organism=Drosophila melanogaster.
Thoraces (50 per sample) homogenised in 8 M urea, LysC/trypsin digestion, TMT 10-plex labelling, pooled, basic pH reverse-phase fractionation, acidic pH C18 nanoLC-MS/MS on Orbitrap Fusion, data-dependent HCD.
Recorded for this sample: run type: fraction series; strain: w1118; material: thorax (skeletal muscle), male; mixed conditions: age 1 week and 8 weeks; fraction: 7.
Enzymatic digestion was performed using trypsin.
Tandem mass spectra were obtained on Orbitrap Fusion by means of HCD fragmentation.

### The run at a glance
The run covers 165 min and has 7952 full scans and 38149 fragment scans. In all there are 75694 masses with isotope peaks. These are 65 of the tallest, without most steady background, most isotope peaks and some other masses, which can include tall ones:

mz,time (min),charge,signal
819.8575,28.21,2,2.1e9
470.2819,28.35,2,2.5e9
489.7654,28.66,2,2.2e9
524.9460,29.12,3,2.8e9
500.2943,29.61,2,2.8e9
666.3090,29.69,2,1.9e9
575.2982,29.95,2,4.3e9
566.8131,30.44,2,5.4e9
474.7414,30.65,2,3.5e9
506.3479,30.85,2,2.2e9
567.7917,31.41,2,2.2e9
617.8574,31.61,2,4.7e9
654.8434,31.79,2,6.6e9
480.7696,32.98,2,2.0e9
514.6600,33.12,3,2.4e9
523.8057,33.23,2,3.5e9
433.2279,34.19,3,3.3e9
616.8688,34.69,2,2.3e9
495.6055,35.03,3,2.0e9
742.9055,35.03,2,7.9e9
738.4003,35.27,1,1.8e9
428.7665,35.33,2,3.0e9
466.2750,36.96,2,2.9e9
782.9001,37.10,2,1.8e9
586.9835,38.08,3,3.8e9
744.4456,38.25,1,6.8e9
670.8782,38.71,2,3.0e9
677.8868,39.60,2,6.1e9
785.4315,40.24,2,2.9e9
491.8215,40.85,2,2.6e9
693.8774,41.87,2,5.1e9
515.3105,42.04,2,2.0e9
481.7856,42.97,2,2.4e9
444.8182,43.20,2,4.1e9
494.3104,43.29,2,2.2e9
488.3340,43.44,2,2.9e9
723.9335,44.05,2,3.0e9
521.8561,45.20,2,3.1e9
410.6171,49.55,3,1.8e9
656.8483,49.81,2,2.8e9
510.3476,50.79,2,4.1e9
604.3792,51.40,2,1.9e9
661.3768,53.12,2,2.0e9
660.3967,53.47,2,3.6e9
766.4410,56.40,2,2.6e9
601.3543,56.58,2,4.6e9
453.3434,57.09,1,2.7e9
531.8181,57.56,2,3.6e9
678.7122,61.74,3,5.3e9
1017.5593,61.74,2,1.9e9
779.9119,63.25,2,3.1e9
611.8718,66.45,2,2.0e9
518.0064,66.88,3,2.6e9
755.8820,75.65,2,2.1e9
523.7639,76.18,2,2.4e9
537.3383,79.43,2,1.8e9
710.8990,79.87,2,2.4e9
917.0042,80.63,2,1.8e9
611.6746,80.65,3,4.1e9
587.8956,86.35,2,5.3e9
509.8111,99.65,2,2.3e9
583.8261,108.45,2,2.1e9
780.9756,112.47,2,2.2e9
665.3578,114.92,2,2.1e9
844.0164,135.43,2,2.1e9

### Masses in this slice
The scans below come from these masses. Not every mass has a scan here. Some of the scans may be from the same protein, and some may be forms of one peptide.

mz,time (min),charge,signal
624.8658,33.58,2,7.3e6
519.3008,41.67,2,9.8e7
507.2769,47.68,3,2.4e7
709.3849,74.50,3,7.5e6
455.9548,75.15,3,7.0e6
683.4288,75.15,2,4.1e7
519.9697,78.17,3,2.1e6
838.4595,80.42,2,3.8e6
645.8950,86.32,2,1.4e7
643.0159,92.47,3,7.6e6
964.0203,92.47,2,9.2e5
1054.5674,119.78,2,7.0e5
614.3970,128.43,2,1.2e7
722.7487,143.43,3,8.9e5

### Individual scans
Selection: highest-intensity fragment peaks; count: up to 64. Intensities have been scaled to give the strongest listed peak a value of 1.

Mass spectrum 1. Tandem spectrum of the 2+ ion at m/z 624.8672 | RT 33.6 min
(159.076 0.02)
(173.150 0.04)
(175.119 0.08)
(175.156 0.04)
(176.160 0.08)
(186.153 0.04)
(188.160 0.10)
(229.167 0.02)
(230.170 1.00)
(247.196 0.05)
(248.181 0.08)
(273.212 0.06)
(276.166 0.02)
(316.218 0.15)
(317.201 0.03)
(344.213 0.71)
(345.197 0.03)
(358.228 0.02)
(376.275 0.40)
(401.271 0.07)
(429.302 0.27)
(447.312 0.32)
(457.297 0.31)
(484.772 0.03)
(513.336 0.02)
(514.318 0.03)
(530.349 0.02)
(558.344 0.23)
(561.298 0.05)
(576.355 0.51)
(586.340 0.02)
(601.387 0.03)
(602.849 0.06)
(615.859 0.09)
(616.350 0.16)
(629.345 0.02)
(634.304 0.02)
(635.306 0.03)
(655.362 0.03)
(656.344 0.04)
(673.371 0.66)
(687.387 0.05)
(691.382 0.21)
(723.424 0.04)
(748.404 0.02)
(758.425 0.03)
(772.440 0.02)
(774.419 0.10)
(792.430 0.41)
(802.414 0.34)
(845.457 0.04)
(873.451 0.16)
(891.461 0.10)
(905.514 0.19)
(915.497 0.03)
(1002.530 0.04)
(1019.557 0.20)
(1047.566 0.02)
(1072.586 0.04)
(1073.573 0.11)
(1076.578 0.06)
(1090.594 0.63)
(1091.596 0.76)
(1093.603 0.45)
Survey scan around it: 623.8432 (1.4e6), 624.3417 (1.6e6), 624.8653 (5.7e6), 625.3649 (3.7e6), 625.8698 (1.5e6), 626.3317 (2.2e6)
Fragment ions:
y1 +K[+229.1629]: 376.275
y2 +A: 447.312
y3 +E: 576.355
y4 +D: 691.382
y5 +T: 792.430
y6 +I: 905.514
b1 +[+229.1629]-N: 344.213
b2 +I: 457.297
b3 +T: 558.344
b4 +D: 673.371
b5 +E: 802.414
b6 +A: 873.451
y5-H2O: 774.419
b4-H2O: 655.362
b4-NH3: 656.344
a1: 316.218
a2: 429.302
a3: 530.349
a6: 845.457
precursor-H2O++: 615.859
precursor-NH3++: 616.350
cleaved tag: 230.170
Shortlist: {"[+229.1629]-NITDEAK[+229.1629]": "fairly high"}
Source protein: RAC serine/threonine-protein kinase (Akt, Q8INB9)
Probable co-eluting peptide: [+229.1629]-SVVGDAVSER, 2+, precursor 624.34. Ions: y1 175.119, y5 561.298, b5 687.387, b6 758.425, b9 1073.573

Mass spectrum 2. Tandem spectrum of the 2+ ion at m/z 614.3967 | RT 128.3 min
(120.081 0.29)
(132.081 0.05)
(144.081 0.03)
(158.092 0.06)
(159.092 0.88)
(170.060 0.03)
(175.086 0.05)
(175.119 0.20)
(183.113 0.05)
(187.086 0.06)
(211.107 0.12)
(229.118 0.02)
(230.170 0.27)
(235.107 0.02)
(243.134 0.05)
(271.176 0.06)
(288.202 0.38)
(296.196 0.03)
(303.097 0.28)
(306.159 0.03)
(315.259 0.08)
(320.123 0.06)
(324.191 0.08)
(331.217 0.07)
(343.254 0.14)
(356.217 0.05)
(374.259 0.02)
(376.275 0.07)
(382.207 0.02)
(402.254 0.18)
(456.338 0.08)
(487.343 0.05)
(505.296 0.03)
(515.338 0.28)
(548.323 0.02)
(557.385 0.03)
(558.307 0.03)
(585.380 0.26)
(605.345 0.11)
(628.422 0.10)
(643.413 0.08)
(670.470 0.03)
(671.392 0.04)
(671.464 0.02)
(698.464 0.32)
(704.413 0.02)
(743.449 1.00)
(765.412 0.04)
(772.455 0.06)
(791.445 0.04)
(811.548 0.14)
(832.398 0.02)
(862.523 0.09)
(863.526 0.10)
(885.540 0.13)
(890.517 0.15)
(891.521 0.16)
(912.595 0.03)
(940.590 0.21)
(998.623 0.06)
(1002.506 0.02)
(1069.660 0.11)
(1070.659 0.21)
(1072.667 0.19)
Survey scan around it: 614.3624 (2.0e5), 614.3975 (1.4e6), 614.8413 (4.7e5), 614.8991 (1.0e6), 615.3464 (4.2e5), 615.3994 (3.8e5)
Fragment ions:
y1 +R: 175.119
y2 +L: 288.202
y5 +LIE: 643.413
y6 +E: 772.455
y7 +L: 885.540
b1 +[+229.1629]-L: 343.254
b2 +L: 456.338
b3 +E: 585.380
b4 +L: 698.464
b5 +I: 811.548
b6 +E: 940.590
y1-NH3: 158.092
y2-NH3: 271.176
a1: 315.259
a3: 557.385
a4: 670.470
a6: 912.595
int. LEL: 356.217
cleaved tag: 230.170
Shortlist: {"[+229.1629]-LLELIELR": "high"}
Source protein: Eukaryotic translation initiation factor 4E-binding protein Mextli (mxt, Q9VR35)

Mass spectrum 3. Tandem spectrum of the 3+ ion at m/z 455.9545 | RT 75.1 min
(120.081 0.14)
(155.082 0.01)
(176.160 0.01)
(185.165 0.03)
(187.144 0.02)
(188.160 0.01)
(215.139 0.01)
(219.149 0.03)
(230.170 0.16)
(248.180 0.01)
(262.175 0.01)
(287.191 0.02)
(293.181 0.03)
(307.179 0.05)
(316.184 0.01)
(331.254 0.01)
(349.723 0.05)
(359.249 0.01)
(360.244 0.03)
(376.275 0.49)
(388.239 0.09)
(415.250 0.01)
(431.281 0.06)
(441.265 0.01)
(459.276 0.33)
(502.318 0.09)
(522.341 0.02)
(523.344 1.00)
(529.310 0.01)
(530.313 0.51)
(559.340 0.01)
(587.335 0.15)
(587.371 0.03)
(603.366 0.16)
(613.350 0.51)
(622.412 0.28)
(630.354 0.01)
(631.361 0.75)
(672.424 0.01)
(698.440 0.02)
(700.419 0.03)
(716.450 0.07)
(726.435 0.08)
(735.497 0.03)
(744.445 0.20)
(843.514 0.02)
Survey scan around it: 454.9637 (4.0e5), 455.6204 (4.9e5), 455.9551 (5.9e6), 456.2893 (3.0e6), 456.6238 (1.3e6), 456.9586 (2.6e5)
Fragment ions:
y1 +K[+229.1629]: 376.275
y2 +F: 523.344
y2++: 262.175
y3 +V: 622.412
y4 +L: 735.497
b1 +[+229.1629]-G: 287.191
b2 +T: 388.239
b3 +A: 459.276
b4 +A: 530.313
b5 +T: 631.361
b6 +L: 744.445
b7 +V: 843.514
y1-NH3: 359.249
b3-H2O: 441.265
b5-H2O: 613.350
b6-H2O: 726.435
a2: 360.244
a3: 431.281
a4: 502.318
a5: 603.366
a6: 716.450
int. TL-CO: 187.144
int. TL: 215.139
Imm-F: 120.081
cleaved tag: 230.170
Shortlist: {"[+229.1629]-GTAATLVFK[+229.1629]": "high"}
Source protein: Translation initiation factor eIF2B subunit epsilon (EG:86E4.1, O46090)

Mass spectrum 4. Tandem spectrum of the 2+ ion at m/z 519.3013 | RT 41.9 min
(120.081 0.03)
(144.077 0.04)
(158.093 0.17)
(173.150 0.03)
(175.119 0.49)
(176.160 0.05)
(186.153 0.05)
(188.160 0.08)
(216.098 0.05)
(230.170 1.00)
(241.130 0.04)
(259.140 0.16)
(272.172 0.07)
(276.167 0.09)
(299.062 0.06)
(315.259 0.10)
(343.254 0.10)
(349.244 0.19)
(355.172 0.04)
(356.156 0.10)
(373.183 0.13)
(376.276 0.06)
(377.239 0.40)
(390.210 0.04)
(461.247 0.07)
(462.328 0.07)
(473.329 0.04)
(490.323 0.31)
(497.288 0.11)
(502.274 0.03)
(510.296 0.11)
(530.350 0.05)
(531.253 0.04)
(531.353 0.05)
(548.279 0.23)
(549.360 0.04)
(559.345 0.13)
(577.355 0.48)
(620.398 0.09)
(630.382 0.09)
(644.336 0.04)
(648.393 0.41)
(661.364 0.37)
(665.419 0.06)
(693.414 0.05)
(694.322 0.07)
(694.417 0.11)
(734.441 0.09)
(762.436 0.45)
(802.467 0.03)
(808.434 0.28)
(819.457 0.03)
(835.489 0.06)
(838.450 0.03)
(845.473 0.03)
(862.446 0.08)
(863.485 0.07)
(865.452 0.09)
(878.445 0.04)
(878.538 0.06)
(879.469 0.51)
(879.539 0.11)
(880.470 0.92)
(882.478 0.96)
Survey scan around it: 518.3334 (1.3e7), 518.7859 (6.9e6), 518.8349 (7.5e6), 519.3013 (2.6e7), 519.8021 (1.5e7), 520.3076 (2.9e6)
Fragment ions:
y1 +R: 175.119
y2 +T: 276.167
y3 +N: 390.210
y4 +A: 461.247
y5 +S: 548.279
y6 +L: 661.364
b1 +[+229.1629]-F: 377.239
b2 +L: 490.323
b3 +S: 577.355
b4 +A: 648.393
b5 +N: 762.436
b6 +T: 863.485
y1-NH3: 158.093
y2-NH3: 259.140
y3-NH3: 373.183
y5-NH3: 531.253
y6-NH3: 644.336
b3-H2O: 559.345
b4-H2O: 630.382
b6-H2O: 845.473
a1: 349.244
a2: 462.328
a3: 549.360
a4: 620.398
a5: 734.441
a6: 835.489
precursor-H2O++: 510.296
int. NT: 216.098
Imm-F: 120.081
cleaved tag: 230.170
Shortlist: {"[+229.1629]-FLSANTR": "high"}
Source protein: GH11113p (Galk, Q95U34)

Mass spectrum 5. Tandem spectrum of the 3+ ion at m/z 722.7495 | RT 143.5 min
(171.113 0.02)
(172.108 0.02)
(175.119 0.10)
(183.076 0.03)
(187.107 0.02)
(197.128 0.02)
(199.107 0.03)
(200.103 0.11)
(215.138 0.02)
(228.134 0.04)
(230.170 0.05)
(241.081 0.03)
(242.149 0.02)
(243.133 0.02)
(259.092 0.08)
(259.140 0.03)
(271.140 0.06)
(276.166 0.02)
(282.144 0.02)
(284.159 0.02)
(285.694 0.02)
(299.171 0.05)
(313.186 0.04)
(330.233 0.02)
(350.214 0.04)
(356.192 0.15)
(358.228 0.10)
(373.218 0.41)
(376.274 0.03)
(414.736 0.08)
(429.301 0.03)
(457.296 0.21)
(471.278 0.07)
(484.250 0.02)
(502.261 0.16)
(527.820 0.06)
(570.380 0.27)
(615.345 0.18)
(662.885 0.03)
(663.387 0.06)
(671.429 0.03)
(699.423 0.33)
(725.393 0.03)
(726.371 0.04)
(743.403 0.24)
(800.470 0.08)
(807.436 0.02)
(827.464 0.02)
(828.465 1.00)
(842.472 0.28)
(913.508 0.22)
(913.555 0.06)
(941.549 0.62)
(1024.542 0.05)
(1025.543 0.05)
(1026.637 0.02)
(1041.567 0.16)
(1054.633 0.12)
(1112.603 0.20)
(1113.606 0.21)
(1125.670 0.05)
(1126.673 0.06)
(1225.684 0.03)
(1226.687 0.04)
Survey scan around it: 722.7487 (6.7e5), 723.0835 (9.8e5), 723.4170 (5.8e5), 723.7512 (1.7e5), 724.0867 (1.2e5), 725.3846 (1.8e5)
Fragment ions:
y1 +R: 175.119
y2 +T: 276.166
y3 +P: 373.218
y4 +E: 502.261
y5 +L: 615.345
y6 +Q: 743.403
y7 +V: 842.472
y8 +A: 913.508
y9 +Q: 1041.567
y10 +A: 1112.603
y11 +I: 1225.684
b1 +[+229.1629]-Q: 358.228
b2 +V: 457.296
b3 +I: 570.380
b4 +E: 699.423
b5 +E: 828.465
b6 +L: 941.549
b7 +I: 1054.633
b8 +A: 1125.670
y2-NH3: 259.140
y3-NH3: 356.192
y4-H2O: 484.250
y5-H2O++: 299.171
y6-H2O: 725.393
y6-NH3: 726.371
y9-NH3: 1024.542
a1: 330.233
a2: 429.301
a4: 671.429
a5: 800.470
a6: 913.555
a7: 1026.637
int. AV: 171.113
int. AQ-CO: 172.108
int. PT: 199.107
int. AQ: 200.103
int. IE-CO: 215.138
int. VQ: 228.134
int. EE-H2O: 241.081
int. QL: 242.149
int. IE: 243.133
int. EE: 259.092
int. AQA: 271.140
int. IAQ: 313.186
cleaved tag: 230.170
y9-NH3 isotope: 1025.543
y10 isotope: 1113.606
b8 isotope: 1126.673
y11 isotope: 1226.687
Shortlist: {"[+229.1629]-QVIEELIAQAVQLEPTR": "high"}
Source protein: tRNA (32-2'-O)-methyltransferase regulator THADA (THADA, Q9VWB9)

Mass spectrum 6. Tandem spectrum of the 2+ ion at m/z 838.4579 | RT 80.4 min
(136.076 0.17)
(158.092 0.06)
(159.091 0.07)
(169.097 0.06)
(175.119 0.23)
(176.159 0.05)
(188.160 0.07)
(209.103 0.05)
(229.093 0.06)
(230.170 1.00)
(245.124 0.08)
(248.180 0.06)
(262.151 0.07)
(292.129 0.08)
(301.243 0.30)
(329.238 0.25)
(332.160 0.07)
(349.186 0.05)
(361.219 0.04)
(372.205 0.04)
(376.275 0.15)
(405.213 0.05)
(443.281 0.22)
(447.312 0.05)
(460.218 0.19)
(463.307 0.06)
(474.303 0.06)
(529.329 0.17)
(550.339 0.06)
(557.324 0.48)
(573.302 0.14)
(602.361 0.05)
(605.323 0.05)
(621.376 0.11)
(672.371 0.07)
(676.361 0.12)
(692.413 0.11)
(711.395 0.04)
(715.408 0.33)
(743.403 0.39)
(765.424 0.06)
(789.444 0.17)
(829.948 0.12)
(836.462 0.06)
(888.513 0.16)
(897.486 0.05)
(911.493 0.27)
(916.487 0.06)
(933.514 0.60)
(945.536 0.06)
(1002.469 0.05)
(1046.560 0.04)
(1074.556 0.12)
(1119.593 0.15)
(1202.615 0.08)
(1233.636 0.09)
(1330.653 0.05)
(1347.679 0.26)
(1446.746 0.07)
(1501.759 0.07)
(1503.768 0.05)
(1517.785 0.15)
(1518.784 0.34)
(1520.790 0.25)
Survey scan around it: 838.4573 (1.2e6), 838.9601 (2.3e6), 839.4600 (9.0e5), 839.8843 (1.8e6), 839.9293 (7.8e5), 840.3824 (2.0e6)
Fragment ions:
y1 +R: 175.119
y2 +S: 262.151
y3 +V: 361.219
y4 +L: 474.303
y5 +Q: 602.361
y6 +Y: 765.424
y7 +A: 836.462
y8 +P: 933.514
y9 +W: 1119.593
y10 +N: 1233.636
y11 +N: 1347.679
b1 +[+229.1629]-V: 329.238
b2 +N: 443.281
b3 +N: 557.324
b4 +W: 743.403
b6 +PA: 911.493
b7 +Y: 1074.556
b8 +Q: 1202.615
y1-NH3: 158.092
y2-NH3: 245.124
y8-NH3: 916.487
y11-NH3: 1330.653
a1: 301.243
a3: 529.329
a4: 715.408
a7: 1046.560
precursor-NH3++: 829.948
int. PA: 169.097
int. NN: 229.093
int. YQ: 292.129
int. PAY: 332.160
int. YQL: 405.213
int. PAYQ: 460.218
int. PAYQL: 573.302
int. PAYQLV: 672.371
Imm-Y: 136.076
Imm-W: 159.091
cleaved tag: 230.170
Shortlist: {"[+229.1629]-VNNWPAYQLVSR": "high"}
Source protein: Translation initiation factor eIF2B subunit epsilon (EG:86E4.1, O46090)

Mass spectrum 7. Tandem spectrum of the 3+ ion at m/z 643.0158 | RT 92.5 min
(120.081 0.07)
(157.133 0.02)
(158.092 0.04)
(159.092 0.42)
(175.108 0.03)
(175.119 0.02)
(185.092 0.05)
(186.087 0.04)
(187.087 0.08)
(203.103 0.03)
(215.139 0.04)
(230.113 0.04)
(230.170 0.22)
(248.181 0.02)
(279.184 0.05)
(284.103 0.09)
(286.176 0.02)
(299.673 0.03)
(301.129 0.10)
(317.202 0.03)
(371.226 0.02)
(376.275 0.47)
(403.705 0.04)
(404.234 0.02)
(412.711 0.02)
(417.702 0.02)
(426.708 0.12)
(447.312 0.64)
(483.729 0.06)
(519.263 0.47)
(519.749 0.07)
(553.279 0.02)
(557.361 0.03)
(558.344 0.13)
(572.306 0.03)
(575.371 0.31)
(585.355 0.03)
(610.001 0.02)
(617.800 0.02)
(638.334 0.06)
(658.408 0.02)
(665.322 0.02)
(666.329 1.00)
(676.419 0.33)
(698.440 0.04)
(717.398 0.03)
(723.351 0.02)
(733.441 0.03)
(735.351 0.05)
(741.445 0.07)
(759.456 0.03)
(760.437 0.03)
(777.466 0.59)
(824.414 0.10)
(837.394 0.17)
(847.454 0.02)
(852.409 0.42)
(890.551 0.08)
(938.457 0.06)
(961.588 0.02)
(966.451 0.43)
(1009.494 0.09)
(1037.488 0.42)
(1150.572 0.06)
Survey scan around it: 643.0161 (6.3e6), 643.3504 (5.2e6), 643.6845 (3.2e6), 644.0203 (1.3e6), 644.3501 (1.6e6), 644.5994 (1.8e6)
Fragment ions:
y1 +K[+229.1629]: 376.275
y2 +A: 447.312
y3 +Q: 575.371
y4 +T: 676.419
y5 +T: 777.466
y6 +I: 890.551
y7 +A: 961.588
b1 +[+229.1629]-S: 317.202
b2 +S: 404.234
b3 +D: 519.263
b4 +F: 666.329
b5 +W: 852.409
b6 +N: 966.451
b7 +A: 1037.488
b8 +I: 1150.572
y3-H2O: 557.361
y3-NH3: 558.344
y4-H2O: 658.408
y5-H2O: 759.456
y5-NH3: 760.437
a4: 638.334
a5: 824.414
a6: 938.457
a7: 1009.494
int. NA-CO: 158.092
int. TT-CO: 175.108
int. TT-H2O: 185.092
int. NA: 186.087
int. TT: 203.103
int. IT: 215.139
int. TQ: 230.113
int. AIT: 286.176
int. WN: 301.129
Imm-F: 120.081
Imm-W: 159.092
cleaved tag: 230.170
Shortlist: {"[+229.1629]-SSDFWNAITTQAK[+229.1629]": "high"}
Source protein: FI02158p (Dmel\CG40470, Q7PLV6)

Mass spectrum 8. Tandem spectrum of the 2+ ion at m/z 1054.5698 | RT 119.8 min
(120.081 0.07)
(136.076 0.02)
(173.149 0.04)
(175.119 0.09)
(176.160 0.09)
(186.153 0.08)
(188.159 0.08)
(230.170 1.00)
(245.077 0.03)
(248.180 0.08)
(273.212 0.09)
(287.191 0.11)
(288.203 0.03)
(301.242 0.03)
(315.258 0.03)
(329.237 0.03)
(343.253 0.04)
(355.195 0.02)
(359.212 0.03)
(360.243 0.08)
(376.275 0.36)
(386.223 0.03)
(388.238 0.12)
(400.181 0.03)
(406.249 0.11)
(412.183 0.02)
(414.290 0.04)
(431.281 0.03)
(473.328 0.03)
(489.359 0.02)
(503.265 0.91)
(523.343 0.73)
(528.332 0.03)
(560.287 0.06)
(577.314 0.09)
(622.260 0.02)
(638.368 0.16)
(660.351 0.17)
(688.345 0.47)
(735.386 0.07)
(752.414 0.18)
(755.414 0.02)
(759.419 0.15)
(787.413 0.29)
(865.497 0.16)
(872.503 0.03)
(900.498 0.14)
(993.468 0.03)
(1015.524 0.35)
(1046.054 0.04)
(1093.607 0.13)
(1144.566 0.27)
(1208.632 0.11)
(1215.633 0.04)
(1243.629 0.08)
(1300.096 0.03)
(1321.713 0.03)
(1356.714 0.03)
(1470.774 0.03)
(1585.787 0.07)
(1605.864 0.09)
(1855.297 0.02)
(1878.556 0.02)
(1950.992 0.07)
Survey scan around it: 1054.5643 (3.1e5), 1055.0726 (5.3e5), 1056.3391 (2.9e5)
Fragment ions:
y1 +K[+229.1629]: 376.275
y2 +F: 523.343
y3 +D: 638.368
y4 +N: 752.414
y5 +I: 865.497
y7 +EV: 1093.607
y8 +D: 1208.632
y9 +I: 1321.713
y12 +GQV: 1605.864
b1 +[+229.1629]-G: 287.191
b2 +T: 388.238
b3 +D: 503.265
b4 +G: 560.287
b5 +Q: 688.345
b6 +V: 787.413
b7 +I: 900.498
b8 +D: 1015.524
b9 +E: 1144.566
b10 +V: 1243.629
b11 +I: 1356.714
b12 +N: 1470.774
b13 +D: 1585.787
y4-NH3: 735.386
a2: 360.243
a5: 660.351
a6: 759.419
a7: 872.503
a10: 1215.633
precursor-NH3++: 1046.054
int. DE: 245.077
int. DGQV: 400.181
Imm-F: 120.081
cleaved tag: 230.170
Shortlist: {"[+229.1629]-GTDGQVIDEVINDFK[+229.1629]": "high"}
Source protein: Isocitrate dehydrogenase [NADP] (Idh, B7Z0E0)

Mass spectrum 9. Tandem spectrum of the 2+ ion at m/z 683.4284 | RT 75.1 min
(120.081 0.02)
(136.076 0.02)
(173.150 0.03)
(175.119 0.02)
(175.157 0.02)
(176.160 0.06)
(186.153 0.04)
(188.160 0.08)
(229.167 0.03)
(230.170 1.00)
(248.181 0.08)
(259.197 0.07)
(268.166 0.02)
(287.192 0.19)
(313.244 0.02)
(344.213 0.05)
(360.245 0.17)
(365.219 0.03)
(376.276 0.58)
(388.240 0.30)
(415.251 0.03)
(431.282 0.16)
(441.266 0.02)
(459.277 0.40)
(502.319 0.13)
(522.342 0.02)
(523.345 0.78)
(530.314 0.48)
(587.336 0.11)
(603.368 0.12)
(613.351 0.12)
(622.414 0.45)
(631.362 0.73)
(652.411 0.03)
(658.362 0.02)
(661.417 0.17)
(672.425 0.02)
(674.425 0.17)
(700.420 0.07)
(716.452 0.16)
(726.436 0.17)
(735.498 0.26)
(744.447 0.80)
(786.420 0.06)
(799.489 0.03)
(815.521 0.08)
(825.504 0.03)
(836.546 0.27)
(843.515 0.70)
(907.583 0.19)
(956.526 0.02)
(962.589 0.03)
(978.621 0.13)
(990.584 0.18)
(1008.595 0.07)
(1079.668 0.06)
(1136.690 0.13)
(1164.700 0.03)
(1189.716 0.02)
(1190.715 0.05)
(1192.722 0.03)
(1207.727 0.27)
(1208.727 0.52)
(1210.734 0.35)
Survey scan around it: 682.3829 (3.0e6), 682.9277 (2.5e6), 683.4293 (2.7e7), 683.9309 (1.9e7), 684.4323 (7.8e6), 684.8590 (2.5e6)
The same neutral mass as scan 3, in a different charge state and at about the same time. The peaks in common include that scan's b4, b5, b6, b7, y1, y2, y3 and y4.
Fragment ions:
y1 +K[+229.1629]: 376.276
y2 +F: 523.345
y3 +V: 622.414
y4 +L: 735.498
y5 +T: 836.546
y6 +A: 907.583
y7 +A: 978.621
y8 +T: 1079.668
b1 +[+229.1629]-G: 287.192
b2 +T: 388.240
b3 +A: 459.277
b4 +A: 530.314
b5 +T: 631.362
b6 +L: 744.447
b7 +V: 843.515
b8 +F: 990.584
b3-H2O: 441.266
b5-H2O: 613.351
b6-H2O: 726.436
b7-H2O: 825.504
a1: 259.197
a2: 360.245
a3: 431.282
a4: 502.319
a5: 603.368
a6: 716.452
a7: 815.521
a8: 962.589
precursor-H2O++: 674.425
Imm-F: 120.081
cleaved tag: 230.170
Shortlist: {"[+229.1629]-GTAATLVFK[+229.1629]": "high"}
Source protein: Translation initiation factor eIF2B subunit epsilon (EG:86E4.1, O46090)

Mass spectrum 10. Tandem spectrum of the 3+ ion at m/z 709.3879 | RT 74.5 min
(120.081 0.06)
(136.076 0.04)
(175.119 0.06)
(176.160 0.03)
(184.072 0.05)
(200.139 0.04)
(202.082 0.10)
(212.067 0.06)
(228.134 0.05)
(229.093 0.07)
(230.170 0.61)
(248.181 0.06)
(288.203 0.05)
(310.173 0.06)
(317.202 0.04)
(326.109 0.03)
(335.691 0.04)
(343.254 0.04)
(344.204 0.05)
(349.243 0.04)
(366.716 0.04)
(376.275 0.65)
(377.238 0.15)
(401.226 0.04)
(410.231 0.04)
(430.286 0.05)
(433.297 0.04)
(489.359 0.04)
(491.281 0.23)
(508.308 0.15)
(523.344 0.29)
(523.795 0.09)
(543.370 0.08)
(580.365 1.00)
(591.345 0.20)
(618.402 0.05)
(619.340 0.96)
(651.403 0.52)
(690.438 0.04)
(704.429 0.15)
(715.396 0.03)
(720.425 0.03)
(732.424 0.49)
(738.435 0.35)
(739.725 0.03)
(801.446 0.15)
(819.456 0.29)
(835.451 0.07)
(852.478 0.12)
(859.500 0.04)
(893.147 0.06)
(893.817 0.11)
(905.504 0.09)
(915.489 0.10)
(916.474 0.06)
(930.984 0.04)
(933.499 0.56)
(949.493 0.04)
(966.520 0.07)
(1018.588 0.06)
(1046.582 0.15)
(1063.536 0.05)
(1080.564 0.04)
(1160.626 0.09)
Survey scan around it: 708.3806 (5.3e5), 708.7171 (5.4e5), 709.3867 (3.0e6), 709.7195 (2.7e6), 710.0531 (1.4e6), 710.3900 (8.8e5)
Fragment ions:
y1 +K[+229.1629]: 376.275
y2 +F: 523.344
y3 +G: 580.365
y4 +A: 651.403
y5 +S: 738.435
y6 +N: 852.478
y7 +N: 966.520
y8 +N: 1080.564
b1 +[+229.1629]-F: 377.238
b2 +N: 491.281
b3 +Q: 619.340
b4 +I: 732.424
b5 +S: 819.456
b6 +N: 933.499
b7 +L: 1046.582
b8 +N: 1160.626
y5-H2O: 720.425
y6-NH3: 835.451
y7-NH3: 949.493
y8-NH3: 1063.536
b4-NH3: 715.396
b5-H2O: 801.446
b6-H2O: 915.489
b6-NH3: 916.474
a1: 349.243
a3: 591.345
a4: 704.429
a6: 905.504
a7: 1018.588
int. SN-H2O: 184.072
int. NL-CO: 200.139
int. SN: 202.082
int. NL: 228.134
int. NN: 229.093
Imm-F: 120.081
cleaved tag: 230.170
Shortlist: {"[+229.1629]-FNQISNLNNNSAGFK[+229.1629]": "high"}
Source protein: Autophagy-related protein 13 homolog (Atg13, Q9VHR6)

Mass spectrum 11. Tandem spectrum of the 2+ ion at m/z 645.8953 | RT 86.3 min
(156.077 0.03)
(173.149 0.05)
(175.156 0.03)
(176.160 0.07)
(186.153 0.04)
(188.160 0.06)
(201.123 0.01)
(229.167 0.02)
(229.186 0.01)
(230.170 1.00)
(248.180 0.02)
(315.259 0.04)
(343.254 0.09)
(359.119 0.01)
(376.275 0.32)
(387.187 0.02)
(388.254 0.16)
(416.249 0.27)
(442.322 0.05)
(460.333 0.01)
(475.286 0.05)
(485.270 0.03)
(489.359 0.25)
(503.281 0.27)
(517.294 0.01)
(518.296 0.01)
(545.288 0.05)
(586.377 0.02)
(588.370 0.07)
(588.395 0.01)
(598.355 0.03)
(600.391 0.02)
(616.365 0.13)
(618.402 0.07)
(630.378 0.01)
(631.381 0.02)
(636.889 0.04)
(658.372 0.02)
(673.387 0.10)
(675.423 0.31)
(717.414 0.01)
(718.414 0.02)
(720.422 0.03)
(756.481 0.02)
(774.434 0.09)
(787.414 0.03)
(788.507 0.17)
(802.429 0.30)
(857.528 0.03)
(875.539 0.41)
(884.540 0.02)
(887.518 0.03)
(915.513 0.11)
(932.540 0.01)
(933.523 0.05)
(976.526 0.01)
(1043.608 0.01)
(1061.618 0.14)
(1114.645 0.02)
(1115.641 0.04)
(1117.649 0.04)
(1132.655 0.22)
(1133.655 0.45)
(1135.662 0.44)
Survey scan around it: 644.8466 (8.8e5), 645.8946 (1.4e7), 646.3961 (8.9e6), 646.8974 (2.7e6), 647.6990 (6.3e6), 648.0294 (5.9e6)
Fragment ions:
y1 +K[+229.1629]: 376.275
y2 +L: 489.359
y3 +E: 618.402
y4 +G: 675.423
y5 +L: 788.507
y6 +S: 875.539
b1 +[+229.1629]-W: 416.249
b2 +S: 503.281
b3 +L: 616.365
b4 +G: 673.387
b5 +E: 802.429
b6 +L: 915.513
y3-H2O: 600.391
y6-H2O: 857.528
b2-H2O: 485.270
b3-H2O: 598.355
a1: 388.254
a2: 475.286
a3: 588.370
a5: 774.434
a6: 887.518
precursor-H2O++: 636.889
int. SL: 201.123
int. SLGE: 387.187
cleaved tag: 230.170
Shortlist: {"[+229.1629]-WSLGELK[+229.1629]": "high"}
Source protein: ATP-binding cassette sub-family D member 3 (Abcd3, Q9VWC8)

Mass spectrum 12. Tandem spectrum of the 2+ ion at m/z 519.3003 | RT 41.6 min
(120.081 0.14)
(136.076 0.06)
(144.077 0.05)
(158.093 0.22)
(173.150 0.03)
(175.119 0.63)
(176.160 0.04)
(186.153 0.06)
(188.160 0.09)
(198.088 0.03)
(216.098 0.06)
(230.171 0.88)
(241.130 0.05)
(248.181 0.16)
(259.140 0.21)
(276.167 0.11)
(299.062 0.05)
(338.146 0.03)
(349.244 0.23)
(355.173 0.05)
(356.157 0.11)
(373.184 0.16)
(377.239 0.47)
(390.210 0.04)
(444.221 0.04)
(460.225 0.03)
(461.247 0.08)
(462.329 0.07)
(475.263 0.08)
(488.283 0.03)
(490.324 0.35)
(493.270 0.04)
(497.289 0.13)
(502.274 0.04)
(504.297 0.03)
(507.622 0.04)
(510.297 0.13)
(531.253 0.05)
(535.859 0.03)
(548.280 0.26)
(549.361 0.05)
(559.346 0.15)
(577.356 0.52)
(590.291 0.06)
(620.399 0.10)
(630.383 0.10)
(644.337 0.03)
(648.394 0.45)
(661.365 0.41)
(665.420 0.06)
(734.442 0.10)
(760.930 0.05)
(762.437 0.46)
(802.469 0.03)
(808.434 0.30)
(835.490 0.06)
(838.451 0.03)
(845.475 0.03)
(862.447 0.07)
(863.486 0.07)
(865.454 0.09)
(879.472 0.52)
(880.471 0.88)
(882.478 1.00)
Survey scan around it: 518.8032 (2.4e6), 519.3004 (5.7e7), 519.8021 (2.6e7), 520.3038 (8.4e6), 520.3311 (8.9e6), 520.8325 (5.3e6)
Same precursor as scan 4 and at about the same time. The peaks in common include scan 4's b5, b6, y1, y2, y3, y4, y5 and y6.
Fragment ions:
y1 +R: 175.119
y2 +T: 276.167
y3 +N: 390.210
y4 +A: 461.247
y5 +S: 548.280
y6 +L: 661.365
b1 +[+229.1629]-F: 377.239
b2 +L: 490.324
b3 +S: 577.356
b4 +A: 648.394
b5 +N: 762.437
b6 +T: 863.486
y1-NH3: 158.093
y2-NH3: 259.140
y3-NH3: 373.184
y4-NH3: 444.221
y5-NH3: 531.253
y6-NH3: 644.337
b3-H2O: 559.346
b4-H2O: 630.383
b6-H2O: 845.475
a1: 349.244
a2: 462.329
a3: 549.361
a4: 620.399
a5: 734.442
a6: 835.490
precursor-H2O++: 510.297
int. NT-H2O: 198.088
int. NT: 216.098
Imm-F: 120.081
cleaved tag: 230.171
Shortlist: {"[+229.1629]-FLSANTR": "high"}
Source protein: GH11113p (Galk, Q95U34)

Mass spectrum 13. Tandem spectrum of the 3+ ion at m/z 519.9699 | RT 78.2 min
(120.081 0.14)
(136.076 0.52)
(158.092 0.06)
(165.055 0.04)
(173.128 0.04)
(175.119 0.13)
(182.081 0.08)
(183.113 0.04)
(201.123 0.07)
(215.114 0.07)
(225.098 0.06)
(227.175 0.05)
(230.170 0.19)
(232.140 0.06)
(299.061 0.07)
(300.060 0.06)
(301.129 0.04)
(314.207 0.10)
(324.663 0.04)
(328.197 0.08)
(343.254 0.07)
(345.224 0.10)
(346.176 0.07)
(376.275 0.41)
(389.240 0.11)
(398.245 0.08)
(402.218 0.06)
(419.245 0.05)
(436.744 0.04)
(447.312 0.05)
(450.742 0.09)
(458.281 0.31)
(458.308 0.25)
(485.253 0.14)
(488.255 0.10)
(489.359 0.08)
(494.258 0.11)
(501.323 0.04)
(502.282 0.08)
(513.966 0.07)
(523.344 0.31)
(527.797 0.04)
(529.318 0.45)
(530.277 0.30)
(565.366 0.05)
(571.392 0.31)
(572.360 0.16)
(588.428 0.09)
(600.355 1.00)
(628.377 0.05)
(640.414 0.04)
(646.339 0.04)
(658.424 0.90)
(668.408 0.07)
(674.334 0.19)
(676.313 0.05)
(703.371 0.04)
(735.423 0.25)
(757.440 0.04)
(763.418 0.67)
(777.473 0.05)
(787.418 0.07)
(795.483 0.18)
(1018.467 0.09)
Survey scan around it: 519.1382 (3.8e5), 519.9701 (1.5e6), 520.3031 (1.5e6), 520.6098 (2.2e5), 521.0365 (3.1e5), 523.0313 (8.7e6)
Fragment ions:
y1 +R: 175.119
y2 +G: 232.140
y3 +L: 345.224
y4 +L: 458.308
y5 +I: 571.392
y6 +S: 658.424
y7 +H: 795.483
y7++: 398.245
b1 +[+229.1629]-L: 343.254
b2 +D: 458.281
b3 +A: 529.318
b4 +A: 600.355
b5 +Y: 763.418
b6++ +H: 450.742
b7++ +S: 494.258
y1-NH3: 158.092
y2-NH3: 215.114
y3-NH3: 328.197
y6-H2O: 640.414
y7-H2O: 777.473
y7-H2O++: 389.240
b7-H2O++: 485.253
a3: 501.323
a4: 572.360
a5: 735.423
precursor-H2O+++: 513.966
int. SI-CO: 173.128
int. SI-H2O: 183.113
int. SI: 201.123
int. HS: 225.098
int. IL: 227.175
int. YH: 301.129
int. SIL: 314.207
Imm-Y: 136.076
cleaved tag: 230.170
Shortlist: {"[+229.1629]-LDAAYHSILLGR": "high"}
Source protein: GH23891p (Nepl11, Q9VN01)

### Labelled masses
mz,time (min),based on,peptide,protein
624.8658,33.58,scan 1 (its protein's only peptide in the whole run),[+229.1629]-NITDEAK[+229.1629],Akt (rests on one peptide)
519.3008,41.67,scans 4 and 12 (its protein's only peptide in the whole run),[+229.1629]-FLSANTR,Galk (rests on one peptide)
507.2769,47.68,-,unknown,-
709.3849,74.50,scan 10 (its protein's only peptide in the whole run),[+229.1629]-FNQISNLNNNSAGFK[+229.1629],Atg13 (rests on one peptide)
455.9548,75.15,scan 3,[+229.1629]-GTAATLVFK[+229.1629],EG:86E4.1
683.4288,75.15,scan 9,[+229.1629]-GTAATLVFK[+229.1629],EG:86E4.1
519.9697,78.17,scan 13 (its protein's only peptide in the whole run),[+229.1629]-LDAAYHSILLGR,Nepl11 (rests on one peptide)
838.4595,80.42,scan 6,[+229.1629]-VNNWPAYQLVSR,EG:86E4.1
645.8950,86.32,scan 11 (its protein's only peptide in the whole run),[+229.1629]-WSLGELK[+229.1629],Abcd3 (rests on one peptide)
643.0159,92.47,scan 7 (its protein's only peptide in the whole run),[+229.1629]-SSDFWNAITTQAK[+229.1629],FI02158p (Q7PLV6) (rests on one peptide)
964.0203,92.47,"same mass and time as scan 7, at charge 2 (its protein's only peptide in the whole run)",[+229.1629]-SSDFWNAITTQAK[+229.1629],FI02158p (Q7PLV6) (rests on one peptide)
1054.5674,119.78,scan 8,[+229.1629]-GTDGQVIDEVINDFK[+229.1629],Idh
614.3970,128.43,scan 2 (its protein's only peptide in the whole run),[+229.1629]-LLELIELR,mxt (rests on one peptide)
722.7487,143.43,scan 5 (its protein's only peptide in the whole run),[+229.1629]-QVIEELIAQAVQLEPTR,THADA (rests on one peptide)

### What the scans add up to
- Scans 3, 6 and 9: 2 peptides of Translation initiation factor eIF2B subunit epsilon (EG:86E4.1, O46090). These scans cover residues 145-153 and 267-278 of its 669 residues.